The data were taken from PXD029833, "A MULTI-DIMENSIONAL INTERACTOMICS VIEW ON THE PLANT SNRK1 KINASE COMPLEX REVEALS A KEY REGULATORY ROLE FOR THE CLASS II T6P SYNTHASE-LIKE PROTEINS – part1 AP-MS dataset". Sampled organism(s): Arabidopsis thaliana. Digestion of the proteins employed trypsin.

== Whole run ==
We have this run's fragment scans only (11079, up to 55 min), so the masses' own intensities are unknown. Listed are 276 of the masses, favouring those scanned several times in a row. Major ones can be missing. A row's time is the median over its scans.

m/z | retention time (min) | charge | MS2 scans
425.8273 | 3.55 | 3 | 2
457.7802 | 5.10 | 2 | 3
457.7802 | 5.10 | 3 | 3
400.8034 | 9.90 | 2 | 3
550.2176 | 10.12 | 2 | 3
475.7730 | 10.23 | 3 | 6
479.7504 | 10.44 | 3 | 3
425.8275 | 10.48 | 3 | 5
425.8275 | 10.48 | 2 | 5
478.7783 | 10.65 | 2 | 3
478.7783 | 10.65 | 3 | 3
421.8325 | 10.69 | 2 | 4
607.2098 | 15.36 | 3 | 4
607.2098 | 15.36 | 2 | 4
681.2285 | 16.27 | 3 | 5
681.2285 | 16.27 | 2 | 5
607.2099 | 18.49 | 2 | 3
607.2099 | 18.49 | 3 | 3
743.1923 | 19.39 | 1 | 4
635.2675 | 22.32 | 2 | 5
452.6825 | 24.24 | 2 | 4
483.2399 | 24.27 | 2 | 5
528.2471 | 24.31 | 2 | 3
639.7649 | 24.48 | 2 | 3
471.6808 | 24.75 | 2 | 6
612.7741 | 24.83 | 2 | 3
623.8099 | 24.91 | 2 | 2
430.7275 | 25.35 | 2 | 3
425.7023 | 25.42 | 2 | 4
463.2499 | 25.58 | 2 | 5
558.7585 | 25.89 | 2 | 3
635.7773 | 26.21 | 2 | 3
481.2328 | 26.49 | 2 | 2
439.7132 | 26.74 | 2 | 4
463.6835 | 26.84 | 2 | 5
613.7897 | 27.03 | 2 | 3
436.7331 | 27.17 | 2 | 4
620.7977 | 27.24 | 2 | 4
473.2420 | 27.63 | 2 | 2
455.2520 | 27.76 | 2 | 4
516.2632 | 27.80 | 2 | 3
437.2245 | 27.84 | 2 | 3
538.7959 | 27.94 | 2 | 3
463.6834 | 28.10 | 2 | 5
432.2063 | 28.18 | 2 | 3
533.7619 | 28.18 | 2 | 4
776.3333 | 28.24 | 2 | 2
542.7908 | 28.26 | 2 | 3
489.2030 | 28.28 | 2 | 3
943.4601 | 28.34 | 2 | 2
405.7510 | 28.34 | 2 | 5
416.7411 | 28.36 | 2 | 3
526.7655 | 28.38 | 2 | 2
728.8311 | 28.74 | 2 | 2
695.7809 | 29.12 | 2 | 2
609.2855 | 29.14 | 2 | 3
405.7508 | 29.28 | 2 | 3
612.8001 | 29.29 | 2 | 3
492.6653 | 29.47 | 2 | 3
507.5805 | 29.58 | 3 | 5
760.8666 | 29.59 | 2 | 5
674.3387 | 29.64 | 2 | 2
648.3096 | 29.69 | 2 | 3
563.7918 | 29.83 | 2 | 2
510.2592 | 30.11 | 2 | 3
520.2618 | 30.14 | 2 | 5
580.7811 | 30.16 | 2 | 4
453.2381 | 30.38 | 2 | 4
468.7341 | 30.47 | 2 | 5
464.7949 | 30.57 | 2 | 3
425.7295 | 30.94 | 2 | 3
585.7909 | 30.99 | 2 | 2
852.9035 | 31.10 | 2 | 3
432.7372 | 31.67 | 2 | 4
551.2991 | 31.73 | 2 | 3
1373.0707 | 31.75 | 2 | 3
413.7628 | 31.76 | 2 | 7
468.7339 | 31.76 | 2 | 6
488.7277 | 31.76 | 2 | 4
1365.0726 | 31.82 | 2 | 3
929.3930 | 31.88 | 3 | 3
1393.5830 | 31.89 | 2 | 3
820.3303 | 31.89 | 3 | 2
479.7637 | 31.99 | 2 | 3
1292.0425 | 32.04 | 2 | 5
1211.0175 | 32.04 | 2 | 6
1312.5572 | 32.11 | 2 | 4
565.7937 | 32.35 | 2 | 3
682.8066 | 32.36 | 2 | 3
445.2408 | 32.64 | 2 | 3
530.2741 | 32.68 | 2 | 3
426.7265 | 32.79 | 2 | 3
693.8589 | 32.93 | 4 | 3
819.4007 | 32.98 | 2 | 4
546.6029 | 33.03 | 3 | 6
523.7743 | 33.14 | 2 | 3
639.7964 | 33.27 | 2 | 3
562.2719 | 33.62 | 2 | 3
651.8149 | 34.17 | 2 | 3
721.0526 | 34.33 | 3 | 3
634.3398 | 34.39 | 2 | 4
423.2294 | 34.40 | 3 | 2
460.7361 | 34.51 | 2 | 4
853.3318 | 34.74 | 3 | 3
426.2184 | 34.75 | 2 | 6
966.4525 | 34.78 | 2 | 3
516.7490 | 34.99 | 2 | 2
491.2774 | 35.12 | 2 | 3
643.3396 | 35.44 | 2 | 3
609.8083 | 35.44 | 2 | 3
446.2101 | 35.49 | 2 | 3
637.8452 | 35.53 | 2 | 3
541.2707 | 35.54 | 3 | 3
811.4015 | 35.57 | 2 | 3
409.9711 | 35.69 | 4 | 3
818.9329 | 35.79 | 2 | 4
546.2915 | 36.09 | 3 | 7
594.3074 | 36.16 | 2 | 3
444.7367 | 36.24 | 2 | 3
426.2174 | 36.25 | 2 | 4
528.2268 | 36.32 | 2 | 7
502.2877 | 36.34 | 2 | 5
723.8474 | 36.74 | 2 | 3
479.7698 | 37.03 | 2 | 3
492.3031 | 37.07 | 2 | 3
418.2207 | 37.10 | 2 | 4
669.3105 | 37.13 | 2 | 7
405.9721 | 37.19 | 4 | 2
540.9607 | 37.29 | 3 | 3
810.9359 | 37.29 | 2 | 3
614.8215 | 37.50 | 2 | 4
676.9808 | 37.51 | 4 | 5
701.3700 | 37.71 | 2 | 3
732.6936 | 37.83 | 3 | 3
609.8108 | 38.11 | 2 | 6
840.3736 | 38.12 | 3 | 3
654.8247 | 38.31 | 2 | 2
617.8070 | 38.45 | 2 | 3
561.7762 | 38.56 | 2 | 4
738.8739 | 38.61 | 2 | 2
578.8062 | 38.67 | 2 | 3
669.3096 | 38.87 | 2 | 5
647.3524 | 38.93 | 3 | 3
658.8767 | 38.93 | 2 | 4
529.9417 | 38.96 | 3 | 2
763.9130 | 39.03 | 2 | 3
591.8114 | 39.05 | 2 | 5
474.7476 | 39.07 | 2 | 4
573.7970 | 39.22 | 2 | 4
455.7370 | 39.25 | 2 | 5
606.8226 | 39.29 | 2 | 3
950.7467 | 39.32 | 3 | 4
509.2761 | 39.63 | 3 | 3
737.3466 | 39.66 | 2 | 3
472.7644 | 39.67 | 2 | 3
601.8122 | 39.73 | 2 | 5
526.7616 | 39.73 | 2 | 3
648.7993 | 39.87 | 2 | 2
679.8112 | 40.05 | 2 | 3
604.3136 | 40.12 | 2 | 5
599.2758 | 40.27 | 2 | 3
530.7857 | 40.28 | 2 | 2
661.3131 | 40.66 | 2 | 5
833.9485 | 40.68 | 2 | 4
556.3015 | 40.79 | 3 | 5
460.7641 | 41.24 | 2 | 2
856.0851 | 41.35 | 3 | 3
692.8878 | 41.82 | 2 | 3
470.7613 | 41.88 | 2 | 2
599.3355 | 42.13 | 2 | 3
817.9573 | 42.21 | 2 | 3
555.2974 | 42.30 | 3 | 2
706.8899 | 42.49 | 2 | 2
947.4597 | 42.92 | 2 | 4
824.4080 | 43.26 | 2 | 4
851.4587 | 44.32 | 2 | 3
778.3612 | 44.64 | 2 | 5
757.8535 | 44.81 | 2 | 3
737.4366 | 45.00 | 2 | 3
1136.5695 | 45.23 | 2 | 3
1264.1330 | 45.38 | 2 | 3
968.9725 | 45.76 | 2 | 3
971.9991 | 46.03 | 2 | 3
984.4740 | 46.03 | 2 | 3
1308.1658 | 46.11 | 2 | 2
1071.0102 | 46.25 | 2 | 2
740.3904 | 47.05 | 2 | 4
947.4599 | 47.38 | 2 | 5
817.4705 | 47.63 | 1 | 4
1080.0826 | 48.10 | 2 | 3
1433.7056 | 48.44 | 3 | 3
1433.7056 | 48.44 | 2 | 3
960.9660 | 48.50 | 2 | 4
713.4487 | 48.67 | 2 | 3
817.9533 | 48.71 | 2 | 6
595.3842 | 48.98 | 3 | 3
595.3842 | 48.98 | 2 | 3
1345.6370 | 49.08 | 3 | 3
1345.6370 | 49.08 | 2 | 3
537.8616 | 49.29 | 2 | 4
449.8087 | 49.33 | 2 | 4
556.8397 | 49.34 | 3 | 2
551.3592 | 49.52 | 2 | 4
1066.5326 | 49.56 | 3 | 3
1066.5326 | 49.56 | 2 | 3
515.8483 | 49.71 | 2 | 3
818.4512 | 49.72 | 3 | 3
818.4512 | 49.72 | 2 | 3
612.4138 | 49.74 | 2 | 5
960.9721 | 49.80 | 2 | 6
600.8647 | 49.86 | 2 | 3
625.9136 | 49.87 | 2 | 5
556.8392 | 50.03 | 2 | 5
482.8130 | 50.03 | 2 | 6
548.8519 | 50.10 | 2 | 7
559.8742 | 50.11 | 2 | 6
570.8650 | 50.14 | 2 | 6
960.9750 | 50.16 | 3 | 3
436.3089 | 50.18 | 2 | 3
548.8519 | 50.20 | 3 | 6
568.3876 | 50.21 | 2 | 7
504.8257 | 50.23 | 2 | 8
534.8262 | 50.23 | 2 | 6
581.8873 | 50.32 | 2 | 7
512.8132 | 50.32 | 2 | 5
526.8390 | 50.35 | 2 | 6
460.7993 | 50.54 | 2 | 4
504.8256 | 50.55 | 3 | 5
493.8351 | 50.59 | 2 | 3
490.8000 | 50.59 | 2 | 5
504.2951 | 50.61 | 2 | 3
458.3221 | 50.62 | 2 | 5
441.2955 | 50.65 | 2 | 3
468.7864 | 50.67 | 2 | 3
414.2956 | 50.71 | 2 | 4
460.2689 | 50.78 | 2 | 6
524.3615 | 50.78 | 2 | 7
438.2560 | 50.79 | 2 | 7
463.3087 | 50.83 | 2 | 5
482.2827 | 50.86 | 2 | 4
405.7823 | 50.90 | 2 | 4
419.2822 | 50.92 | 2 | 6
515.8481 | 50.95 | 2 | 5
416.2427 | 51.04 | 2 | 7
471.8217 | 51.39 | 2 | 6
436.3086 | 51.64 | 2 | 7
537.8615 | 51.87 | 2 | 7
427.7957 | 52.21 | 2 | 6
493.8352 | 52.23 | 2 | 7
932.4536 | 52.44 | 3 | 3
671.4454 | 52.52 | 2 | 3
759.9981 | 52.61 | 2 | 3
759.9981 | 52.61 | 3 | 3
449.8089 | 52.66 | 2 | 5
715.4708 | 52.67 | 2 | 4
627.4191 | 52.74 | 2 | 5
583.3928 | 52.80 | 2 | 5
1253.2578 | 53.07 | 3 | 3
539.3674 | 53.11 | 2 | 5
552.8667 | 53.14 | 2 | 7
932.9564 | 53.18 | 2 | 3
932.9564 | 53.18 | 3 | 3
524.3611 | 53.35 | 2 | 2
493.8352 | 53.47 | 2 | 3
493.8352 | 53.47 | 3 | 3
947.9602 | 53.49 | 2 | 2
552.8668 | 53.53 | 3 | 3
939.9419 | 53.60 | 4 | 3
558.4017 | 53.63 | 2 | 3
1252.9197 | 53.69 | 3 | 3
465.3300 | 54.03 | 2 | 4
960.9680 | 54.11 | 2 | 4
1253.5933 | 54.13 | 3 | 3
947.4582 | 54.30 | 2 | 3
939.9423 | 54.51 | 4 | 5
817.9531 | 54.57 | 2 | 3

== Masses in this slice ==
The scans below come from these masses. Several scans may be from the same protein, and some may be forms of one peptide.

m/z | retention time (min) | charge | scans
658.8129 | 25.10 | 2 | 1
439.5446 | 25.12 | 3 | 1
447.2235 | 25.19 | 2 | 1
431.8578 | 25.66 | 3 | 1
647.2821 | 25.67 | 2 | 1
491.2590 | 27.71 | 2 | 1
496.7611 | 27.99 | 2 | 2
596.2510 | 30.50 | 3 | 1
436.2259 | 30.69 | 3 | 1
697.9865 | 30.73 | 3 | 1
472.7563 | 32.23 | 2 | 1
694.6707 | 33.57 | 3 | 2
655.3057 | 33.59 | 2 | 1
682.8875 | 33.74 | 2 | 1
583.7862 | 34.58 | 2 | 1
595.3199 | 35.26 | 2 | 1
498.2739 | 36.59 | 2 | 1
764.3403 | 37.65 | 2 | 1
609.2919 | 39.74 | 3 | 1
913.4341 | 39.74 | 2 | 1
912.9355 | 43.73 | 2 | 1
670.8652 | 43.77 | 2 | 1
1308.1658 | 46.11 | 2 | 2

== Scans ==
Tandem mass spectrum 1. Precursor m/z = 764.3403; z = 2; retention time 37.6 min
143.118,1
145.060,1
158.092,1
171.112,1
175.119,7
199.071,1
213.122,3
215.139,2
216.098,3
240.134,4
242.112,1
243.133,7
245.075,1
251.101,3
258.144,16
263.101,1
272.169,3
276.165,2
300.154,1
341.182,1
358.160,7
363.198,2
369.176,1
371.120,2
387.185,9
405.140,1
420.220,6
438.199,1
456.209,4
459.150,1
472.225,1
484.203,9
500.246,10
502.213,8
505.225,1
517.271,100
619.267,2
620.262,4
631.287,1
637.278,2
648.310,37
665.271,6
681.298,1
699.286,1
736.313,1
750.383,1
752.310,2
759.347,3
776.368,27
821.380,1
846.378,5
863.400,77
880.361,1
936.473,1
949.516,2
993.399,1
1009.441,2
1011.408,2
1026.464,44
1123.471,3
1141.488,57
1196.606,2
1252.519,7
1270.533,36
Interpretation: SGLEDYSQMPGSTR
Assignment confidence: 99%
Source protein: Cyclin-like protein (At1g70620, A0A1P8AML1)
What each peak is: int GL-28 at 143.118, b2 at 145.060, y1-17 at 158.092, int GL at 171.112, y1 at 175.119, int LE-28 at 215.139, int SQ at 216.098, b3-18 at 240.134, int PGS at 242.112, int LE at 243.133, int ED at 245.075, int YS at 251.101, b3 at 258.144, y2 at 276.165, int GLE at 300.154, int LED at 358.160, y3 at 363.198, b4-18 at 369.176, b4 at 387.185, y4 at 420.220, b5-18 at 484.203, y5-17 at 500.246, b5 at 502.213, y9-17^2 at 505.225, y5 at 517.271, y6-17 at 631.287, a6 at 637.278, y6 at 648.310, b6 at 665.271, b7 at 752.310, y7-17 at 759.347, y7 at 776.368, y8-17 at 846.378, y8 at 863.400, b8 at 880.361, b9-18 at 993.399, y9-17 at 1009.441, b9 at 1011.408, y9 at 1026.464, y10-18 at 1123.471, y10 at 1141.488, b12 at 1252.519, y11 at 1270.533

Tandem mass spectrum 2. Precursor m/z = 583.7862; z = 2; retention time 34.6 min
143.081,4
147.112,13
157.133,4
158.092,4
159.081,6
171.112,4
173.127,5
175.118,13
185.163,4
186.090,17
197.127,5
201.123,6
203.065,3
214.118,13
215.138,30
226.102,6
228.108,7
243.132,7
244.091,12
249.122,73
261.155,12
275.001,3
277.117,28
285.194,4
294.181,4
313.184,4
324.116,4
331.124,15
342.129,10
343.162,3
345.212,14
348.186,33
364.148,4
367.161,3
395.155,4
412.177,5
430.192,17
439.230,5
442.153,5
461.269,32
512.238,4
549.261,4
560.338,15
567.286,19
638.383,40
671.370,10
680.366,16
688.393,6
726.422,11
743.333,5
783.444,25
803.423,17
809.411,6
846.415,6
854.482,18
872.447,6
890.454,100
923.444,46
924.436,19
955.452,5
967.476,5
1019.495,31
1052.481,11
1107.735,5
Interpretation: FESDQVLSNK
Assignment confidence: 99%
Source protein: Embryonic abundant protein-like (EFD, Q9M389)
What each peak is: y1 at 147.112, int LS-28 at 173.127, int LS at 201.123, int SD at 203.065, int DQ at 244.091, a2 at 249.122, y2 at 261.155, b2 at 277.117, int SDQ at 331.124, int DQV at 343.162, y3 at 348.186, b3 at 364.148, int SDQV at 430.192, y4 at 461.269, y5 at 560.338, y6-17 at 671.370, y6 at 688.393, y7 at 803.423, y8-18 at 872.447, y8 at 890.454, y9 at 1019.495

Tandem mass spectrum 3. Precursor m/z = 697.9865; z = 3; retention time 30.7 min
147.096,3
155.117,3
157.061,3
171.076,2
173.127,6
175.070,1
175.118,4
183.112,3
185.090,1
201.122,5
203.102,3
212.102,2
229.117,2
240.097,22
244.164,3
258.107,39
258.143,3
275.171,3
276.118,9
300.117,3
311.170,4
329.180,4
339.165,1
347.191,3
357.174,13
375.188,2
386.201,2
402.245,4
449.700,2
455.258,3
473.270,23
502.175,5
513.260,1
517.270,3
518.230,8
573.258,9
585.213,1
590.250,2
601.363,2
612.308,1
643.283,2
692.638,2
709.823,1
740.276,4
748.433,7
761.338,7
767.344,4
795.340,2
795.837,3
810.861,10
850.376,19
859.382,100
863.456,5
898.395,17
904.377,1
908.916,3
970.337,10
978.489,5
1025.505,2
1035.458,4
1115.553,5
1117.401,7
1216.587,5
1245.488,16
Interpretation: SSTVPSDSDTHDDFKPTQK
Assignment confidence: 99%
Source protein: Monothiol glutaredoxin-S15, mitochondrial (GRXS15, Q8LBK6)
What each peak is: b2-18 at 157.061, int TV-28 at 173.127, b2 at 175.070, int TV-18 at 183.112, int PS at 185.090, int TV at 201.122, b3-18 at 258.107, y2-17 at 258.143, y2 at 275.171, b3 at 276.118, int PSD at 300.117, a4 at 347.191, b4-18 at 357.174, b4 at 375.188, y4-18 at 455.258, y4 at 473.270, int PSDSD at 502.175, y5 at 601.363, y12^2 at 709.823, y6 at 748.433, b8 at 761.338, y13^2 at 767.344, y14^2 at 810.861, y15-18^2 at 850.376, y15^2 at 859.382, y7 at 863.456, y16^2 at 908.916, y8 at 978.489, y9 at 1115.553, y10 at 1216.587

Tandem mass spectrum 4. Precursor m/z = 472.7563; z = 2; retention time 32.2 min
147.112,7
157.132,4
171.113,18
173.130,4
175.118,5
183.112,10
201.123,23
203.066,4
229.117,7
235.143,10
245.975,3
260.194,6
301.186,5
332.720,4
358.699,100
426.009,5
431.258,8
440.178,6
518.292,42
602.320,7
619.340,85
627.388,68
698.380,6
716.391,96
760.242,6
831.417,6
Interpretation: LDPTSGNLK
Assignment confidence: 99%
Source protein: hypothetical protein (At5g12120, A0A178U7T2)
What each peak is: y1 at 147.112, a2 at 201.123, b2 at 229.117, y2 at 260.194, y7^2 at 358.699, y4 at 431.258, y5 at 518.292, y6 at 619.340, y7-18 at 698.380, y7 at 716.391, y8 at 831.417

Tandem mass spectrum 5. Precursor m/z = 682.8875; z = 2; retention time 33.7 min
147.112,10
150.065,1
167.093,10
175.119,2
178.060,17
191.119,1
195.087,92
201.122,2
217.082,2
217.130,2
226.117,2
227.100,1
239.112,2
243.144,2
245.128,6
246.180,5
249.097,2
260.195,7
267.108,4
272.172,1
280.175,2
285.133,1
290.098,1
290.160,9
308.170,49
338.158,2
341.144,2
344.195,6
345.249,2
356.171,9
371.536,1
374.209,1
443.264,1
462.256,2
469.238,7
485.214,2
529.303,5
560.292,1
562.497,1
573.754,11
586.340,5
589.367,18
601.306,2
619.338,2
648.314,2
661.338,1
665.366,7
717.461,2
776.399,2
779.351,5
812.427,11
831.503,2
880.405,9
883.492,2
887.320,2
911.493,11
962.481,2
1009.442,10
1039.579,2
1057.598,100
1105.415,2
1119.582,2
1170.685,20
Interpretation: GHLPENKPFVVK
Assignment confidence: 99%
Source protein: Large ribosomal subunit protein uL15y (RPL27AB, Q9LR33) (or a close relative)
What each peak is: y1 at 147.112, a2 at 167.093, b2 at 195.087, int PE at 227.100, int NK at 243.144, int PF at 245.128, y2 at 246.180, a3 at 280.175, b3-18 at 290.160, b3 at 308.170, int PEN at 341.144, int PFV at 344.195, y3 at 345.249, int PFVV at 443.264, int PENK at 469.238, y9^2 at 529.303, b10^2 at 560.292, y5 at 589.367, b6 at 648.314, y6 at 717.461, b7 at 776.399, y7 at 831.503, y9-18 at 1039.579, y9 at 1057.598, b10 at 1119.582, y10 at 1170.685

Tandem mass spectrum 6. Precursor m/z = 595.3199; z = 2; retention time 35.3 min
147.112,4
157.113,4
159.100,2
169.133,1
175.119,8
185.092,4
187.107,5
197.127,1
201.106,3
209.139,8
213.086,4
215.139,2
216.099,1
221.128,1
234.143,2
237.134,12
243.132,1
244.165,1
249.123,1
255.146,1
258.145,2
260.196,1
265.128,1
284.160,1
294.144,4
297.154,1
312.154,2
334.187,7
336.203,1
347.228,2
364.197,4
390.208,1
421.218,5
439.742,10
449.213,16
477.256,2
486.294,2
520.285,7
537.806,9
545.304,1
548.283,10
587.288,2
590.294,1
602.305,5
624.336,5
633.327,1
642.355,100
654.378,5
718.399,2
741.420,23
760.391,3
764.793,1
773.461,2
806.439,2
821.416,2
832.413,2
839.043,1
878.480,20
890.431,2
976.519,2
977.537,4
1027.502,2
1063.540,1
Interpretation: DPVHVPSPVSR
Assignment confidence: 99%
Source protein: GBF-interacting protein 1 N-terminal domain-containing protein (Q9LVK1)
What each peak is: int PV-28 at 169.133, y1 at 175.119, a2 at 185.092, int VS at 187.107, int PV at 197.127, int VH-28 at 209.139, b2 at 213.086, int VH at 237.134, a3 at 284.160, b3-18 at 294.144, b3 at 312.154, int PVH at 334.187, int VHV at 336.203, a4 at 421.218, y8^2 at 439.742, b4 at 449.213, a5 at 520.285, y10^2 at 537.806, y5 at 545.304, b5 at 548.283, y6-18 at 624.336, y6 at 642.355, y7 at 741.420, y8 at 878.480, y9 at 977.537

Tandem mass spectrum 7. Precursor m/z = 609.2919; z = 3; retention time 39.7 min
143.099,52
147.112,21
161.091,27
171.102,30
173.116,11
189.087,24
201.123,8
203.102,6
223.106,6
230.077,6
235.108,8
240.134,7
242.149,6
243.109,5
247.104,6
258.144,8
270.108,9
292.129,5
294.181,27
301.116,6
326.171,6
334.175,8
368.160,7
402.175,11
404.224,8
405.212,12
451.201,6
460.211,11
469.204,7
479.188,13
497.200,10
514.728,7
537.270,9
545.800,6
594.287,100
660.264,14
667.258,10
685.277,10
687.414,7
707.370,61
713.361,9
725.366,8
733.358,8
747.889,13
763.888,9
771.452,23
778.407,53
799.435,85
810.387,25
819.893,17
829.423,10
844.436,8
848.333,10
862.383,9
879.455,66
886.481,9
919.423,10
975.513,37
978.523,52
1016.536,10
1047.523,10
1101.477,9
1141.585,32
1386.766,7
Interpretation: STEETHYVTALGDQFK
Assignment confidence: 99%
Source protein: hypothetical protein (At5g12120, A0A178U7T2)
What each peak is: y1 at 147.112, a2 at 161.091, b2 at 189.087, int VT at 201.123, int ALG at 242.149, y2 at 294.181, int GDQ at 301.116, int THY at 402.175, y3-17 at 405.212, int EETH at 497.200, y4 at 537.270, y5 at 594.287, b6 at 685.277, y6 at 707.370, y7 at 778.407, y14-18^2 at 810.387, b7 at 848.333, y8 at 879.455, y9 at 978.523, b10-18 at 1101.477, y10 at 1141.585

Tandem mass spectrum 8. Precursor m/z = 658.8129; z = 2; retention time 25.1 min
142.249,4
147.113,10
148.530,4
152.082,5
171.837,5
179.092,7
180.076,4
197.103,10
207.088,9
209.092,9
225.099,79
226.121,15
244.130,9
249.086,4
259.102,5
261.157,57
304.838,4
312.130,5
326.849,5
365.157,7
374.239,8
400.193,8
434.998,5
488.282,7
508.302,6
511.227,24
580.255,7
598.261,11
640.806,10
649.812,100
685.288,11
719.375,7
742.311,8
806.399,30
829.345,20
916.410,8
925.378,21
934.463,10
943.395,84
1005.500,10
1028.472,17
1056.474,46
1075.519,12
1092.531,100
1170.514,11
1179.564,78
Interpretation: HSSAQSSGSNINK
Assignment confidence: 99%
Source protein: GBF-interacting protein 1 N-terminal domain-containing protein (Q9LVK1)
What each peak is: y1 at 147.113, a2 at 197.103, b2-18 at 207.088, b2 at 225.099, y2-17 at 244.130, int GSN at 259.102, y2 at 261.157, b3 at 312.130, b4-18 at 365.157, y3 at 374.239, y4 at 488.282, b5 at 511.227, b6-18 at 580.255, b6 at 598.261, parent-18^2 at 649.812, b7 at 685.288, y7 at 719.375, b8 at 742.311, y8 at 806.399, b9 at 829.345, b10-18 at 925.378, y9 at 934.463, b10 at 943.395, y10 at 1005.500, a11 at 1028.472, b11 at 1056.474, y11-17 at 1075.519, y11 at 1092.531, b12 at 1170.514, y12 at 1179.564

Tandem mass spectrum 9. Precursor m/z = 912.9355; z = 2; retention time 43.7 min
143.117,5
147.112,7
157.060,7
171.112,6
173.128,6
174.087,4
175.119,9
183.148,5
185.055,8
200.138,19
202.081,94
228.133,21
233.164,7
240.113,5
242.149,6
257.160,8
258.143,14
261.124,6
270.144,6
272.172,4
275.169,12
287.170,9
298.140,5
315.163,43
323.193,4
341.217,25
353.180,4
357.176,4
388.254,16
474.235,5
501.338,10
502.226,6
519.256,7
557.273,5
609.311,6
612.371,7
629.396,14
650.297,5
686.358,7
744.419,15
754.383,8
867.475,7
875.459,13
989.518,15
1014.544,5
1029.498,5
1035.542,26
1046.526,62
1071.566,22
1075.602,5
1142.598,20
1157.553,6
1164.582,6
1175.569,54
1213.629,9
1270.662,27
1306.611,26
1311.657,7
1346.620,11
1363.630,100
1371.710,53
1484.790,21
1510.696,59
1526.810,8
Interpretation: SNIFGMEGNMDQLLQK
Assignment confidence: 99%
Source protein: Vacuolar protein sorting-associated protein 51 homolog (VPS51, Q0WQ75)
What each peak is: y1 at 147.112, a2 at 174.087, b2-17 at 185.055, int NI-28 at 200.138, b2 at 202.081, int NI at 228.133, int QL at 242.149, y2-18 at 257.160, y2-17 at 258.143, y2 at 275.169, a3 at 287.170, b3-17 at 298.140, b3 at 315.163, int DQL at 357.176, y3 at 388.254, y4 at 501.338, b5-17 at 502.226, b5 at 519.256, y5-17 at 612.371, y5 at 629.396, b6 at 650.297, y6 at 744.419, y7 at 875.459, y9-17 at 1029.498, y9 at 1046.526, y10-18 at 1157.553, y10 at 1175.569, y11 at 1306.611, y12 at 1363.630, y13 at 1510.696

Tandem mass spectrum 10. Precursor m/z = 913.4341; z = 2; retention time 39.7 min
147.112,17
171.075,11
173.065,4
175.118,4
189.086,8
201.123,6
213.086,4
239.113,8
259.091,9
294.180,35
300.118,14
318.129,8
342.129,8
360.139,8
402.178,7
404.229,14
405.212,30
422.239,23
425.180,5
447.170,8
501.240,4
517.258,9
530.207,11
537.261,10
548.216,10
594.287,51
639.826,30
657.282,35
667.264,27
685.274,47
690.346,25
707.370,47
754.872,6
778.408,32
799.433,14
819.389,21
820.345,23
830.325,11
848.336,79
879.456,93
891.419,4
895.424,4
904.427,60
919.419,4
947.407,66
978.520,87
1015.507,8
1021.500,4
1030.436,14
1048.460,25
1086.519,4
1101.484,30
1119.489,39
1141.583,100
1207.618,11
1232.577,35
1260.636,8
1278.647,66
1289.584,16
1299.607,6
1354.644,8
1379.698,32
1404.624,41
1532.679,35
Same neutral mass as scan 7, in a different charge state and at about the same time. Recurring here: that scan's y2, y4, y5, y6, y7, y8, y9 and y10.
Interpretation: STEETHYVTALGDQFK
Assignment confidence: 99%
Source protein: hypothetical protein (At5g12120, A0A178U7T2)
What each peak is: y1 at 147.112, b2-18 at 171.075, b2 at 189.086, int VT at 201.123, int TH at 239.113, int EE at 259.091, y2 at 294.180, b3-18 at 300.118, b3 at 318.129, int TEE-18 at 342.129, int TEE at 360.139, int THY at 402.178, y3-18 at 404.229, y3-17 at 405.212, y3 at 422.239, b4 at 447.170, int THYV at 501.240, b5-18 at 530.207, y4 at 537.261, b5 at 548.216, y5 at 594.287, y11^2 at 639.826, a6 at 657.282, b6-18 at 667.264, b6 at 685.274, y12^2 at 690.346, y6 at 707.370, y13^2 at 754.872, y7 at 778.408, y14^2 at 819.389, a7 at 820.345, b7-18 at 830.325, b7 at 848.336, y8 at 879.456, parent-18^2 at 904.427, a8 at 919.419, b8 at 947.407, y9 at 978.520, b9-18 at 1030.436, b9 at 1048.460, b10-18 at 1101.484, b10 at 1119.489, y10 at 1141.583, b11 at 1232.577, y11-18 at 1260.636, y11 at 1278.647, b12 at 1289.584, y12 at 1379.698, b13 at 1404.624, b14 at 1532.679

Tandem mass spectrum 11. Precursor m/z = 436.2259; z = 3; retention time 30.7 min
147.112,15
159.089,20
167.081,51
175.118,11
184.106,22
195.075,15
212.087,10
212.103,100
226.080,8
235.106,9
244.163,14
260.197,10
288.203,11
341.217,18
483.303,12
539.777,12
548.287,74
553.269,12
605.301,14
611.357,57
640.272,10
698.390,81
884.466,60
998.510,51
Interpretation: PNPNWSNRPPK
Assignment confidence: 99%
Source protein: Multiple organellar RNA editing factor 8, chloroplastic/mitochondrial (MORF8, Q9LKA5)
What each peak is: y1 at 147.112, immonium W at 159.089, a2 at 184.106, b2-17 at 195.075, b2 at 212.103, y2 at 244.163, y3 at 341.217, y9-17^2 at 539.777, y9^2 at 548.287, y10^2 at 605.301, y5 at 611.357, y6 at 698.390, y7 at 884.466, y8 at 998.510

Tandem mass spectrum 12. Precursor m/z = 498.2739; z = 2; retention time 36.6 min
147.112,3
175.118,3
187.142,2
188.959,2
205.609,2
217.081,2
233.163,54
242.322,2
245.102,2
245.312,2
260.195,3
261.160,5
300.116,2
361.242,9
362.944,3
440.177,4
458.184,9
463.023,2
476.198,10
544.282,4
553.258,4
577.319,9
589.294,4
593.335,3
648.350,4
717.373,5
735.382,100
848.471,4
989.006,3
Interpretation: FISATDTIK
Assignment confidence: 99%
Source protein: Vacuolar protein sorting-associated protein 51 homolog (VPS51, Q0WQ75)
What each peak is: y1 at 147.112, int TD at 217.081, a2 at 233.163, y2 at 260.195, b2 at 261.160, y3 at 361.242, y5 at 577.319, y6 at 648.350, y7-18 at 717.373, y7 at 735.382, y8 at 848.471

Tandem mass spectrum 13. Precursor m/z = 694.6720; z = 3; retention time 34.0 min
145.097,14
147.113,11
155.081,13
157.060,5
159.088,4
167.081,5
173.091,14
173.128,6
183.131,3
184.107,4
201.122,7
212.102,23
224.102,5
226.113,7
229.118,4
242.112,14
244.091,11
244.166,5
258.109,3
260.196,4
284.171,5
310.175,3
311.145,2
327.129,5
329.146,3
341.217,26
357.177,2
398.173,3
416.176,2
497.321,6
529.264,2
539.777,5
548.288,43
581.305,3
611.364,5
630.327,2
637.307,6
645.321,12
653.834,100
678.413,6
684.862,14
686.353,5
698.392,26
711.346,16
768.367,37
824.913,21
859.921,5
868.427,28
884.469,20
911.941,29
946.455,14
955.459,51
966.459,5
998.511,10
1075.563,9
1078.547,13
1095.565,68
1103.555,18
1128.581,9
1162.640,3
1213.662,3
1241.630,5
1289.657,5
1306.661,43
Relative to scan 11, the neutral mass is about 775.34 Da heavier. The peaks in common include that scan's y1, y2, y3, y5, y6, y7, y8 and y9^2.
Interpretation: ATSSSLNDPNPNWSNRPPK
Assignment confidence: 99%
Source protein: Multiple organellar RNA editing factor 8, chloroplastic/mitochondrial (MORF8, Q9LKA5)
What each peak is: a2 at 145.097, y1 at 147.113, b2-18 at 155.081, b2 at 173.091, int SL-28 at 173.128, int PN-28 at 184.107, int SL at 201.122, int PN at 212.102, b3-18 at 242.112, y2 at 244.166, int NDP at 327.129, b4-18 at 329.146, y3 at 341.217, b5-18 at 416.176, y4 at 497.321, b6-18 at 529.264, y9-17^2 at 539.777, y9^2 at 548.288, y5 at 611.364, y17^3 at 637.307, y11-17^2 at 645.321, y11^2 at 653.834, y6 at 698.392, y12^2 at 711.346, y13^2 at 768.367, y14^2 at 824.913, y15-17^2 at 859.921, y15^2 at 868.427, y7 at 884.469, y16^2 at 911.941, y17-18^2 at 946.455, y17^2 at 955.459, y8 at 998.511, y9-17 at 1078.547, y9 at 1095.565, y11 at 1306.661

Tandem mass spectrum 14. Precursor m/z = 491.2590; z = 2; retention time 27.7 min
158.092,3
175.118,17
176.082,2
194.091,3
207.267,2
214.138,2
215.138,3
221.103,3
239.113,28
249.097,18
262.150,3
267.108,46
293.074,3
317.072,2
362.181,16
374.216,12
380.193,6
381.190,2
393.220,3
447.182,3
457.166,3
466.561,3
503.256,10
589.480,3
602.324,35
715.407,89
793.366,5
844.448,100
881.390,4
Interpretation: HEIVEQAR
Assignment confidence: 99%
Source protein: DNA replication licensing factor MCM6 (MCM6, F4KAB8)
What each peak is: y1-17 at 158.092, y1 at 175.118, a2 at 239.113, b2-18 at 249.097, b2 at 267.108, b3-18 at 362.181, y3 at 374.216, b3 at 380.193, y4 at 503.256, y5 at 602.324, y6 at 715.407, y7 at 844.448

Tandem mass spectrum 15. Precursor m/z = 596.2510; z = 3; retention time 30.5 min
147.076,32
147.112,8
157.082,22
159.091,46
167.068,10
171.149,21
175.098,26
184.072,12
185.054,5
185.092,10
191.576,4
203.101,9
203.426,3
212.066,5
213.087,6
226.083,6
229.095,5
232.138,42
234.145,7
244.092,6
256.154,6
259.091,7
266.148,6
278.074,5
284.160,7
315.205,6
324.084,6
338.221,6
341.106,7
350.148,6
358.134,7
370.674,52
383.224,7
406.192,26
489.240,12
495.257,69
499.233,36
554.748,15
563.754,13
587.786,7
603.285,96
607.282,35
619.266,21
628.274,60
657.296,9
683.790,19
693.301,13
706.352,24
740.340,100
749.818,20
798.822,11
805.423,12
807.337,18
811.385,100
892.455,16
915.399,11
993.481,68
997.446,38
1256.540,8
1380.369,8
Interpretation: SSNNEEEWAHNQEGR
Assignment confidence: 99%
Source protein: hypothetical protein (AT9943_LOCUS15160, A0A7G2EYF9)
What each peak is: a2 at 147.076, immonium W at 159.091, int NE-18 at 226.083, y2 at 232.138, int NE at 244.092, int EE at 259.091, int NNE at 358.134, y6^2 at 370.674, y7^2 at 406.192, y4 at 489.240, y8^2 at 499.233, y9-18^2 at 554.748, y9^2 at 563.754, y5 at 603.285, y10-18^2 at 619.266, y10^2 at 628.274, y11-18^2 at 683.790, y6 at 740.340, y12^2 at 749.818, y7 at 811.385

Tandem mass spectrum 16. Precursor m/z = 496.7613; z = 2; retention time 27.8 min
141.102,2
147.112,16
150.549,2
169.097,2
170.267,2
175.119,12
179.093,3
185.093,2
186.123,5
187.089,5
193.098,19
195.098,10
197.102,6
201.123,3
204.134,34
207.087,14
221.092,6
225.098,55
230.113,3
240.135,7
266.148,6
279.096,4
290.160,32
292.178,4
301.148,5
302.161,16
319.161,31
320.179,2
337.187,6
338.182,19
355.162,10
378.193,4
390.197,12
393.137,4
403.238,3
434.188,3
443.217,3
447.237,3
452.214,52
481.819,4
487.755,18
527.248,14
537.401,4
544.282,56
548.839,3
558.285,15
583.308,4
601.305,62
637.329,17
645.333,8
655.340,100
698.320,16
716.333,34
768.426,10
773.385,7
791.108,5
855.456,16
Interpretation: HSLPPAAN(+0.98)GK
Assignment confidence: 98%
Source protein: Protein IQ-DOMAIN 29 (IQD29, A0A1P8B0B7)
What each peak is: int PA-28 at 141.102, y1 at 147.112, int PA at 169.097, y2-18 at 186.123, a2 at 197.102, int SL at 201.123, y2 at 204.134, b2-18 at 207.087, b2 at 225.098, int PAA at 240.135, int PPA at 266.148, y3-18 at 301.148, y3 at 319.161, int PPAA at 337.187, b3 at 338.182, int PAAN(+0.98) at 355.162, y4 at 390.197, int PPAAN(+0.98) at 452.214, parent-18^2 at 487.755, y6 at 558.285, y7 at 655.340, y8 at 768.426, y9 at 855.456

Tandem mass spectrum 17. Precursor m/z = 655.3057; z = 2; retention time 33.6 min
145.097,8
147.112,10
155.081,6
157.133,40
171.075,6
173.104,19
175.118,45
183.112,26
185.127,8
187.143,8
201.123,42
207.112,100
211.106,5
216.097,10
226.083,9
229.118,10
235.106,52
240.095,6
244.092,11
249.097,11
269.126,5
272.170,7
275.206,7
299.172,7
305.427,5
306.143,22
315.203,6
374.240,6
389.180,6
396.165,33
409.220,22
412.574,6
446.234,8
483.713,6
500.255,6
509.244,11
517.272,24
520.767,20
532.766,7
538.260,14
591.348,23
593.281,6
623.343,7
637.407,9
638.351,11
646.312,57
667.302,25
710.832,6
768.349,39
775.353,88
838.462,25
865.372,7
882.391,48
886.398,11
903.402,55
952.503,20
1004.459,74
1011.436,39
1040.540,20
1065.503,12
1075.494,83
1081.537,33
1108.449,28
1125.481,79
Interpretation: AINENTEESFR
Assignment confidence: 99%
Source protein: 2-oxoglutarate and iron-dependent oxygenase domain-containing protein CP2 (CP2, P0DO23)
What each peak is: a2 at 157.133, y1 at 175.118, b2 at 185.127, b3 at 299.172, y3 at 409.220, y4 at 538.260, y5 at 667.302, y6 at 768.349, y7-17 at 865.372, y7 at 882.391, y8 at 1011.436, y9-17 at 1108.449, y9 at 1125.481

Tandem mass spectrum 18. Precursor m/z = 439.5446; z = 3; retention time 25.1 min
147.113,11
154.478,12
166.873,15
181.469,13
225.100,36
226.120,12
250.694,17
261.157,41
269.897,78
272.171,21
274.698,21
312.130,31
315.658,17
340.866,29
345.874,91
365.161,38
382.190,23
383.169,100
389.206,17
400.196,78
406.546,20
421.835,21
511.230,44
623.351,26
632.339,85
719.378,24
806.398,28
Same neutral mass as scan 8, in a different charge state and at about the same time. The peaks in common include scan 8's b2, b3, b5, y1, y2, y7 and y8.
Interpretation: HSSAQSSGSNINK
Assignment confidence: 99%
Source protein: GBF-interacting protein 1 N-terminal domain-containing protein (Q9LVK1)
What each peak is: y1 at 147.113, b2 at 225.100, y2 at 261.157, b3 at 312.130, b4-18 at 365.161, b4 at 383.169, b5 at 511.230, y6 at 632.339, y7 at 719.378, y8 at 806.398

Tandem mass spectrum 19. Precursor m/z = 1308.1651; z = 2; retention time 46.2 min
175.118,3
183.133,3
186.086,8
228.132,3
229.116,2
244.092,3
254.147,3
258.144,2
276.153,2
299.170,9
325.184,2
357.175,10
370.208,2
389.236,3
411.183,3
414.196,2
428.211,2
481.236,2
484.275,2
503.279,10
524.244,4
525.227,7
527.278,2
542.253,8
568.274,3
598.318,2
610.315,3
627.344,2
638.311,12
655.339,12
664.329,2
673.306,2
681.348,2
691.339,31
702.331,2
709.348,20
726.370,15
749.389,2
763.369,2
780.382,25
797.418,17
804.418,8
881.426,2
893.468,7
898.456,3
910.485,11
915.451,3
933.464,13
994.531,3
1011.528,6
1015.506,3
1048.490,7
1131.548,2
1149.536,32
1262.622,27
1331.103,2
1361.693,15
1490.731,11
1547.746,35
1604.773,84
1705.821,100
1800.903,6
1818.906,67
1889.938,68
Interpretation: ANLQDLAALTGGEVITDELGMNLEK
Assignment confidence: 98%
Source protein: Chaperonin CPN60, mitochondrial (CPN60, P29197)
What each peak is: b2 at 186.086, int NL at 228.132, int DL at 229.116, int QD at 244.092, y2-18 at 258.144, y2 at 276.153, b3 at 299.170, int LQD at 357.175, y3 at 389.236, int QDLA at 428.211, y4 at 503.279, b5-18 at 524.244, b5-17 at 525.227, b5 at 542.253, a6 at 627.344, b6-17 at 638.311, b6 at 655.339, y12^2 at 681.348, y6 at 691.339, b7-17 at 709.348, b7 at 726.370, b8-17 at 780.382, y7 at 804.418, b9-17 at 893.468, b9 at 910.485, y8-18 at 915.451, y8 at 933.464, y9 at 1048.490, y10 at 1149.536, y11 at 1262.622, y12 at 1361.693, y13 at 1490.731, y14 at 1547.746, y15 at 1604.773, y16 at 1705.821, y17-18 at 1800.903, y17 at 1818.906, y18 at 1889.938

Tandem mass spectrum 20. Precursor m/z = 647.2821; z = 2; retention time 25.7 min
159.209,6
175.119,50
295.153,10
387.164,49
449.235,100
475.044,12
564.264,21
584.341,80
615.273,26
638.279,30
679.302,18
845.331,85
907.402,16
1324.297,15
Interpretation: RDDLDDDHHR
Assignment confidence: 99%
Source protein: Splicing factor U2af large subunit B (U2AF65B, Q8L716)
What each peak is: y1 at 175.119, y2-17 at 295.153, b3 at 387.164, y3 at 449.235, y4 at 564.264, b5 at 615.273, parent-18^2 at 638.279, y5 at 679.302, b7 at 845.331, y7 at 907.402

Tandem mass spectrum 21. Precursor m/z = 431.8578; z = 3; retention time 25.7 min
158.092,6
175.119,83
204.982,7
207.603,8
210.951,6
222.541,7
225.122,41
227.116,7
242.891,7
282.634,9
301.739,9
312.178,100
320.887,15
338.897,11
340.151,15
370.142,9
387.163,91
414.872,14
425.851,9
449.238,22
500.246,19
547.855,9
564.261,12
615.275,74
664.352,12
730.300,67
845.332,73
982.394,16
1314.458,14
Same neutral mass as scan 20, in a different charge state and at about the same time. The peaks in common include scan 20's b3, b5, b7, y1, y3 and y4.
Interpretation: RDDLDDDHHR
Assignment confidence: 99%
Source protein: Splicing factor U2af large subunit B (U2AF65B, Q8L716)
What each peak is: y1-17 at 158.092, y1 at 175.119, y3^2 at 225.122, y4^2 at 282.634, y2 at 312.178, y5^2 at 340.151, b3-17 at 370.142, b3 at 387.163, parent-18^3 at 425.851, y3 at 449.238, b4 at 500.246, y4 at 564.261, b5 at 615.275, b6 at 730.300, b7 at 845.332, b8 at 982.394

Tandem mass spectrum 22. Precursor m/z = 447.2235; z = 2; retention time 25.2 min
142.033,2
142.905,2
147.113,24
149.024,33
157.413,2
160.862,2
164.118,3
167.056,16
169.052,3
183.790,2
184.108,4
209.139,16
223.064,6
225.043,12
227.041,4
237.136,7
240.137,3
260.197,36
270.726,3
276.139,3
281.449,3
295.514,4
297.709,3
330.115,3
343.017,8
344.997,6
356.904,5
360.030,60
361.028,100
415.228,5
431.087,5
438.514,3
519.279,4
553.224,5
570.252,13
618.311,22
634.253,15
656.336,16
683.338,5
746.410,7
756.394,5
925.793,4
Interpretation: M(+15.99)KENDLK
Assignment confidence: 90%
Source protein: Cyclin-like protein (At1g70620, A0A1P8AML1)
What each peak is: y1 at 147.113, y2 at 260.197, b2 at 276.139, parent-64^2 at 415.228, b5-64 at 570.252, y5 at 618.311, b5 at 634.253, b6-64 at 683.338, y6 at 746.410

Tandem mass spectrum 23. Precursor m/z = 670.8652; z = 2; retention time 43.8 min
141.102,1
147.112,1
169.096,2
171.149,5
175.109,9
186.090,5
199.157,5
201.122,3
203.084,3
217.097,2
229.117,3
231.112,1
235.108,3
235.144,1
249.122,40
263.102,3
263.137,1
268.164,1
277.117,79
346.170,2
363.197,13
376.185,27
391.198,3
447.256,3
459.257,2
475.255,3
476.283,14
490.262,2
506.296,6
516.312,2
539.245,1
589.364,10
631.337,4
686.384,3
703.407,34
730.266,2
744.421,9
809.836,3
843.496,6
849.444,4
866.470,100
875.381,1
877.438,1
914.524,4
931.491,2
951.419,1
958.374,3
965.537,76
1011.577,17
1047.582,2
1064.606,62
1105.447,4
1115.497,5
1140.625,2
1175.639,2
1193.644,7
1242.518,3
Interpretation: FEVVYNLLSTR
Assignment confidence: 99%
Source protein: NADH dehydrogenase [ubiquinone] iron-sulfur protein 3 (NAD9, Q95748)
What each peak is: int LS at 201.122, int EV at 229.117, int VY-28 at 235.144, a2 at 249.122, int VY at 263.137, b2 at 277.117, y3-17 at 346.170, y3 at 363.197, b3 at 376.185, int YNL at 391.198, a4 at 447.256, y4-17 at 459.257, b4 at 475.255, y4 at 476.283, int VYNL at 490.262, y5 at 589.364, y6-17 at 686.384, y6 at 703.407, y7-17 at 849.444, y7 at 866.470, y8 at 965.537, y9-17 at 1047.582, y9 at 1064.606, y10-18 at 1175.639, y10 at 1193.644

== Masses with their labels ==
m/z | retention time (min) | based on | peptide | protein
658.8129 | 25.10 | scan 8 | HSSAQSSGSNINK | GBF-interacting protein 1 N-terminal domain-containing protein (Q9LVK1)
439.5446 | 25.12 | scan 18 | HSSAQSSGSNINK | GBF-interacting protein 1 N-terminal domain-containing protein (Q9LVK1)
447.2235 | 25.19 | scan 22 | M(+15.99)KENDLK | Cyclin-like protein (A0A1P8AML1)
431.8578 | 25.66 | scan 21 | RDDLDDDHHR | U2AF65B
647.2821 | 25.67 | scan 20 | RDDLDDDHHR | U2AF65B
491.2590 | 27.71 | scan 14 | HEIVEQAR | MCM6
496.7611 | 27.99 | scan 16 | HSLPPAAN(+0.98)GK | IQD29
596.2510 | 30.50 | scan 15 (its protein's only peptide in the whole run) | SSNNEEEWAHNQEGR | hypothetical protein (A0A7G2EYF9) (rests on one peptide)
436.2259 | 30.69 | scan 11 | PNPNWSNRPPK | MORF8
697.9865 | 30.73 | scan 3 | SSTVPSDSDTHDDFKPTQK | GRXS15
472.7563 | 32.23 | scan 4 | LDPTSGNLK | hypothetical protein (A0A178U7T2)
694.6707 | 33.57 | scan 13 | ATSSSLNDPNPNWSNRPPK | MORF8
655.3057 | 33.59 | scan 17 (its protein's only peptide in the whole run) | AINENTEESFR | CP2 (rests on one peptide)
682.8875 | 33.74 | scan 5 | GHLPENKPFVVK | RPL27AB (or a close relative)
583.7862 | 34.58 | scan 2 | FESDQVLSNK | EFD
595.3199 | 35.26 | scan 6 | DPVHVPSPVSR | GBF-interacting protein 1 N-terminal domain-containing protein (Q9LVK1)
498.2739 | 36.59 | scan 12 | FISATDTIK | VPS51
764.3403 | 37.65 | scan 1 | SGLEDYSQMPGSTR | Cyclin-like protein (A0A1P8AML1)
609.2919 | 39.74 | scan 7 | STEETHYVTALGDQFK | hypothetical protein (A0A178U7T2)
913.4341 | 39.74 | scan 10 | STEETHYVTALGDQFK | hypothetical protein (A0A178U7T2)
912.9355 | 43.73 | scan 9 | SNIFGMEGNMDQLLQK | VPS51
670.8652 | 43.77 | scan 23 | FEVVYNLLSTR | NAD9
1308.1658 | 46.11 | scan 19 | ANLQDLAALTGGEVITDELGMNLEK | CPN60

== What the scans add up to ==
- Scans 1 and 22: 2 peptides of Cyclin-like protein (At1g70620, A0A1P8AML1). These scans cover residues 337-350 and 451-457 of its 630 residues.
- Scans 4, 7 and 10: 2 peptides of hypothetical protein (At5g12120, A0A178U7T2). These scans cover residues 202-210 and 368-383 of its 619 residues.
- Scans 6, 8 and 18: 2 peptides of GBF-interacting protein 1 N-terminal domain-containing protein (Q9LVK1). These scans cover residues 155-167 and 240-250 of its 870 residues.
- Scans 9 and 12: 2 peptides of Vacuolar protein sorting-associated protein 51 homolog (VPS51, Q0WQ75). These scans cover residues 95-103 and 107-122 of its 780 residues.
- Scans 11 and 13: 2 peptides of Multiple organellar RNA editing factor 8, chloroplastic/mitochondrial (MORF8, Q9LKA5). These scans cover residues 69-87 of its 395 residues.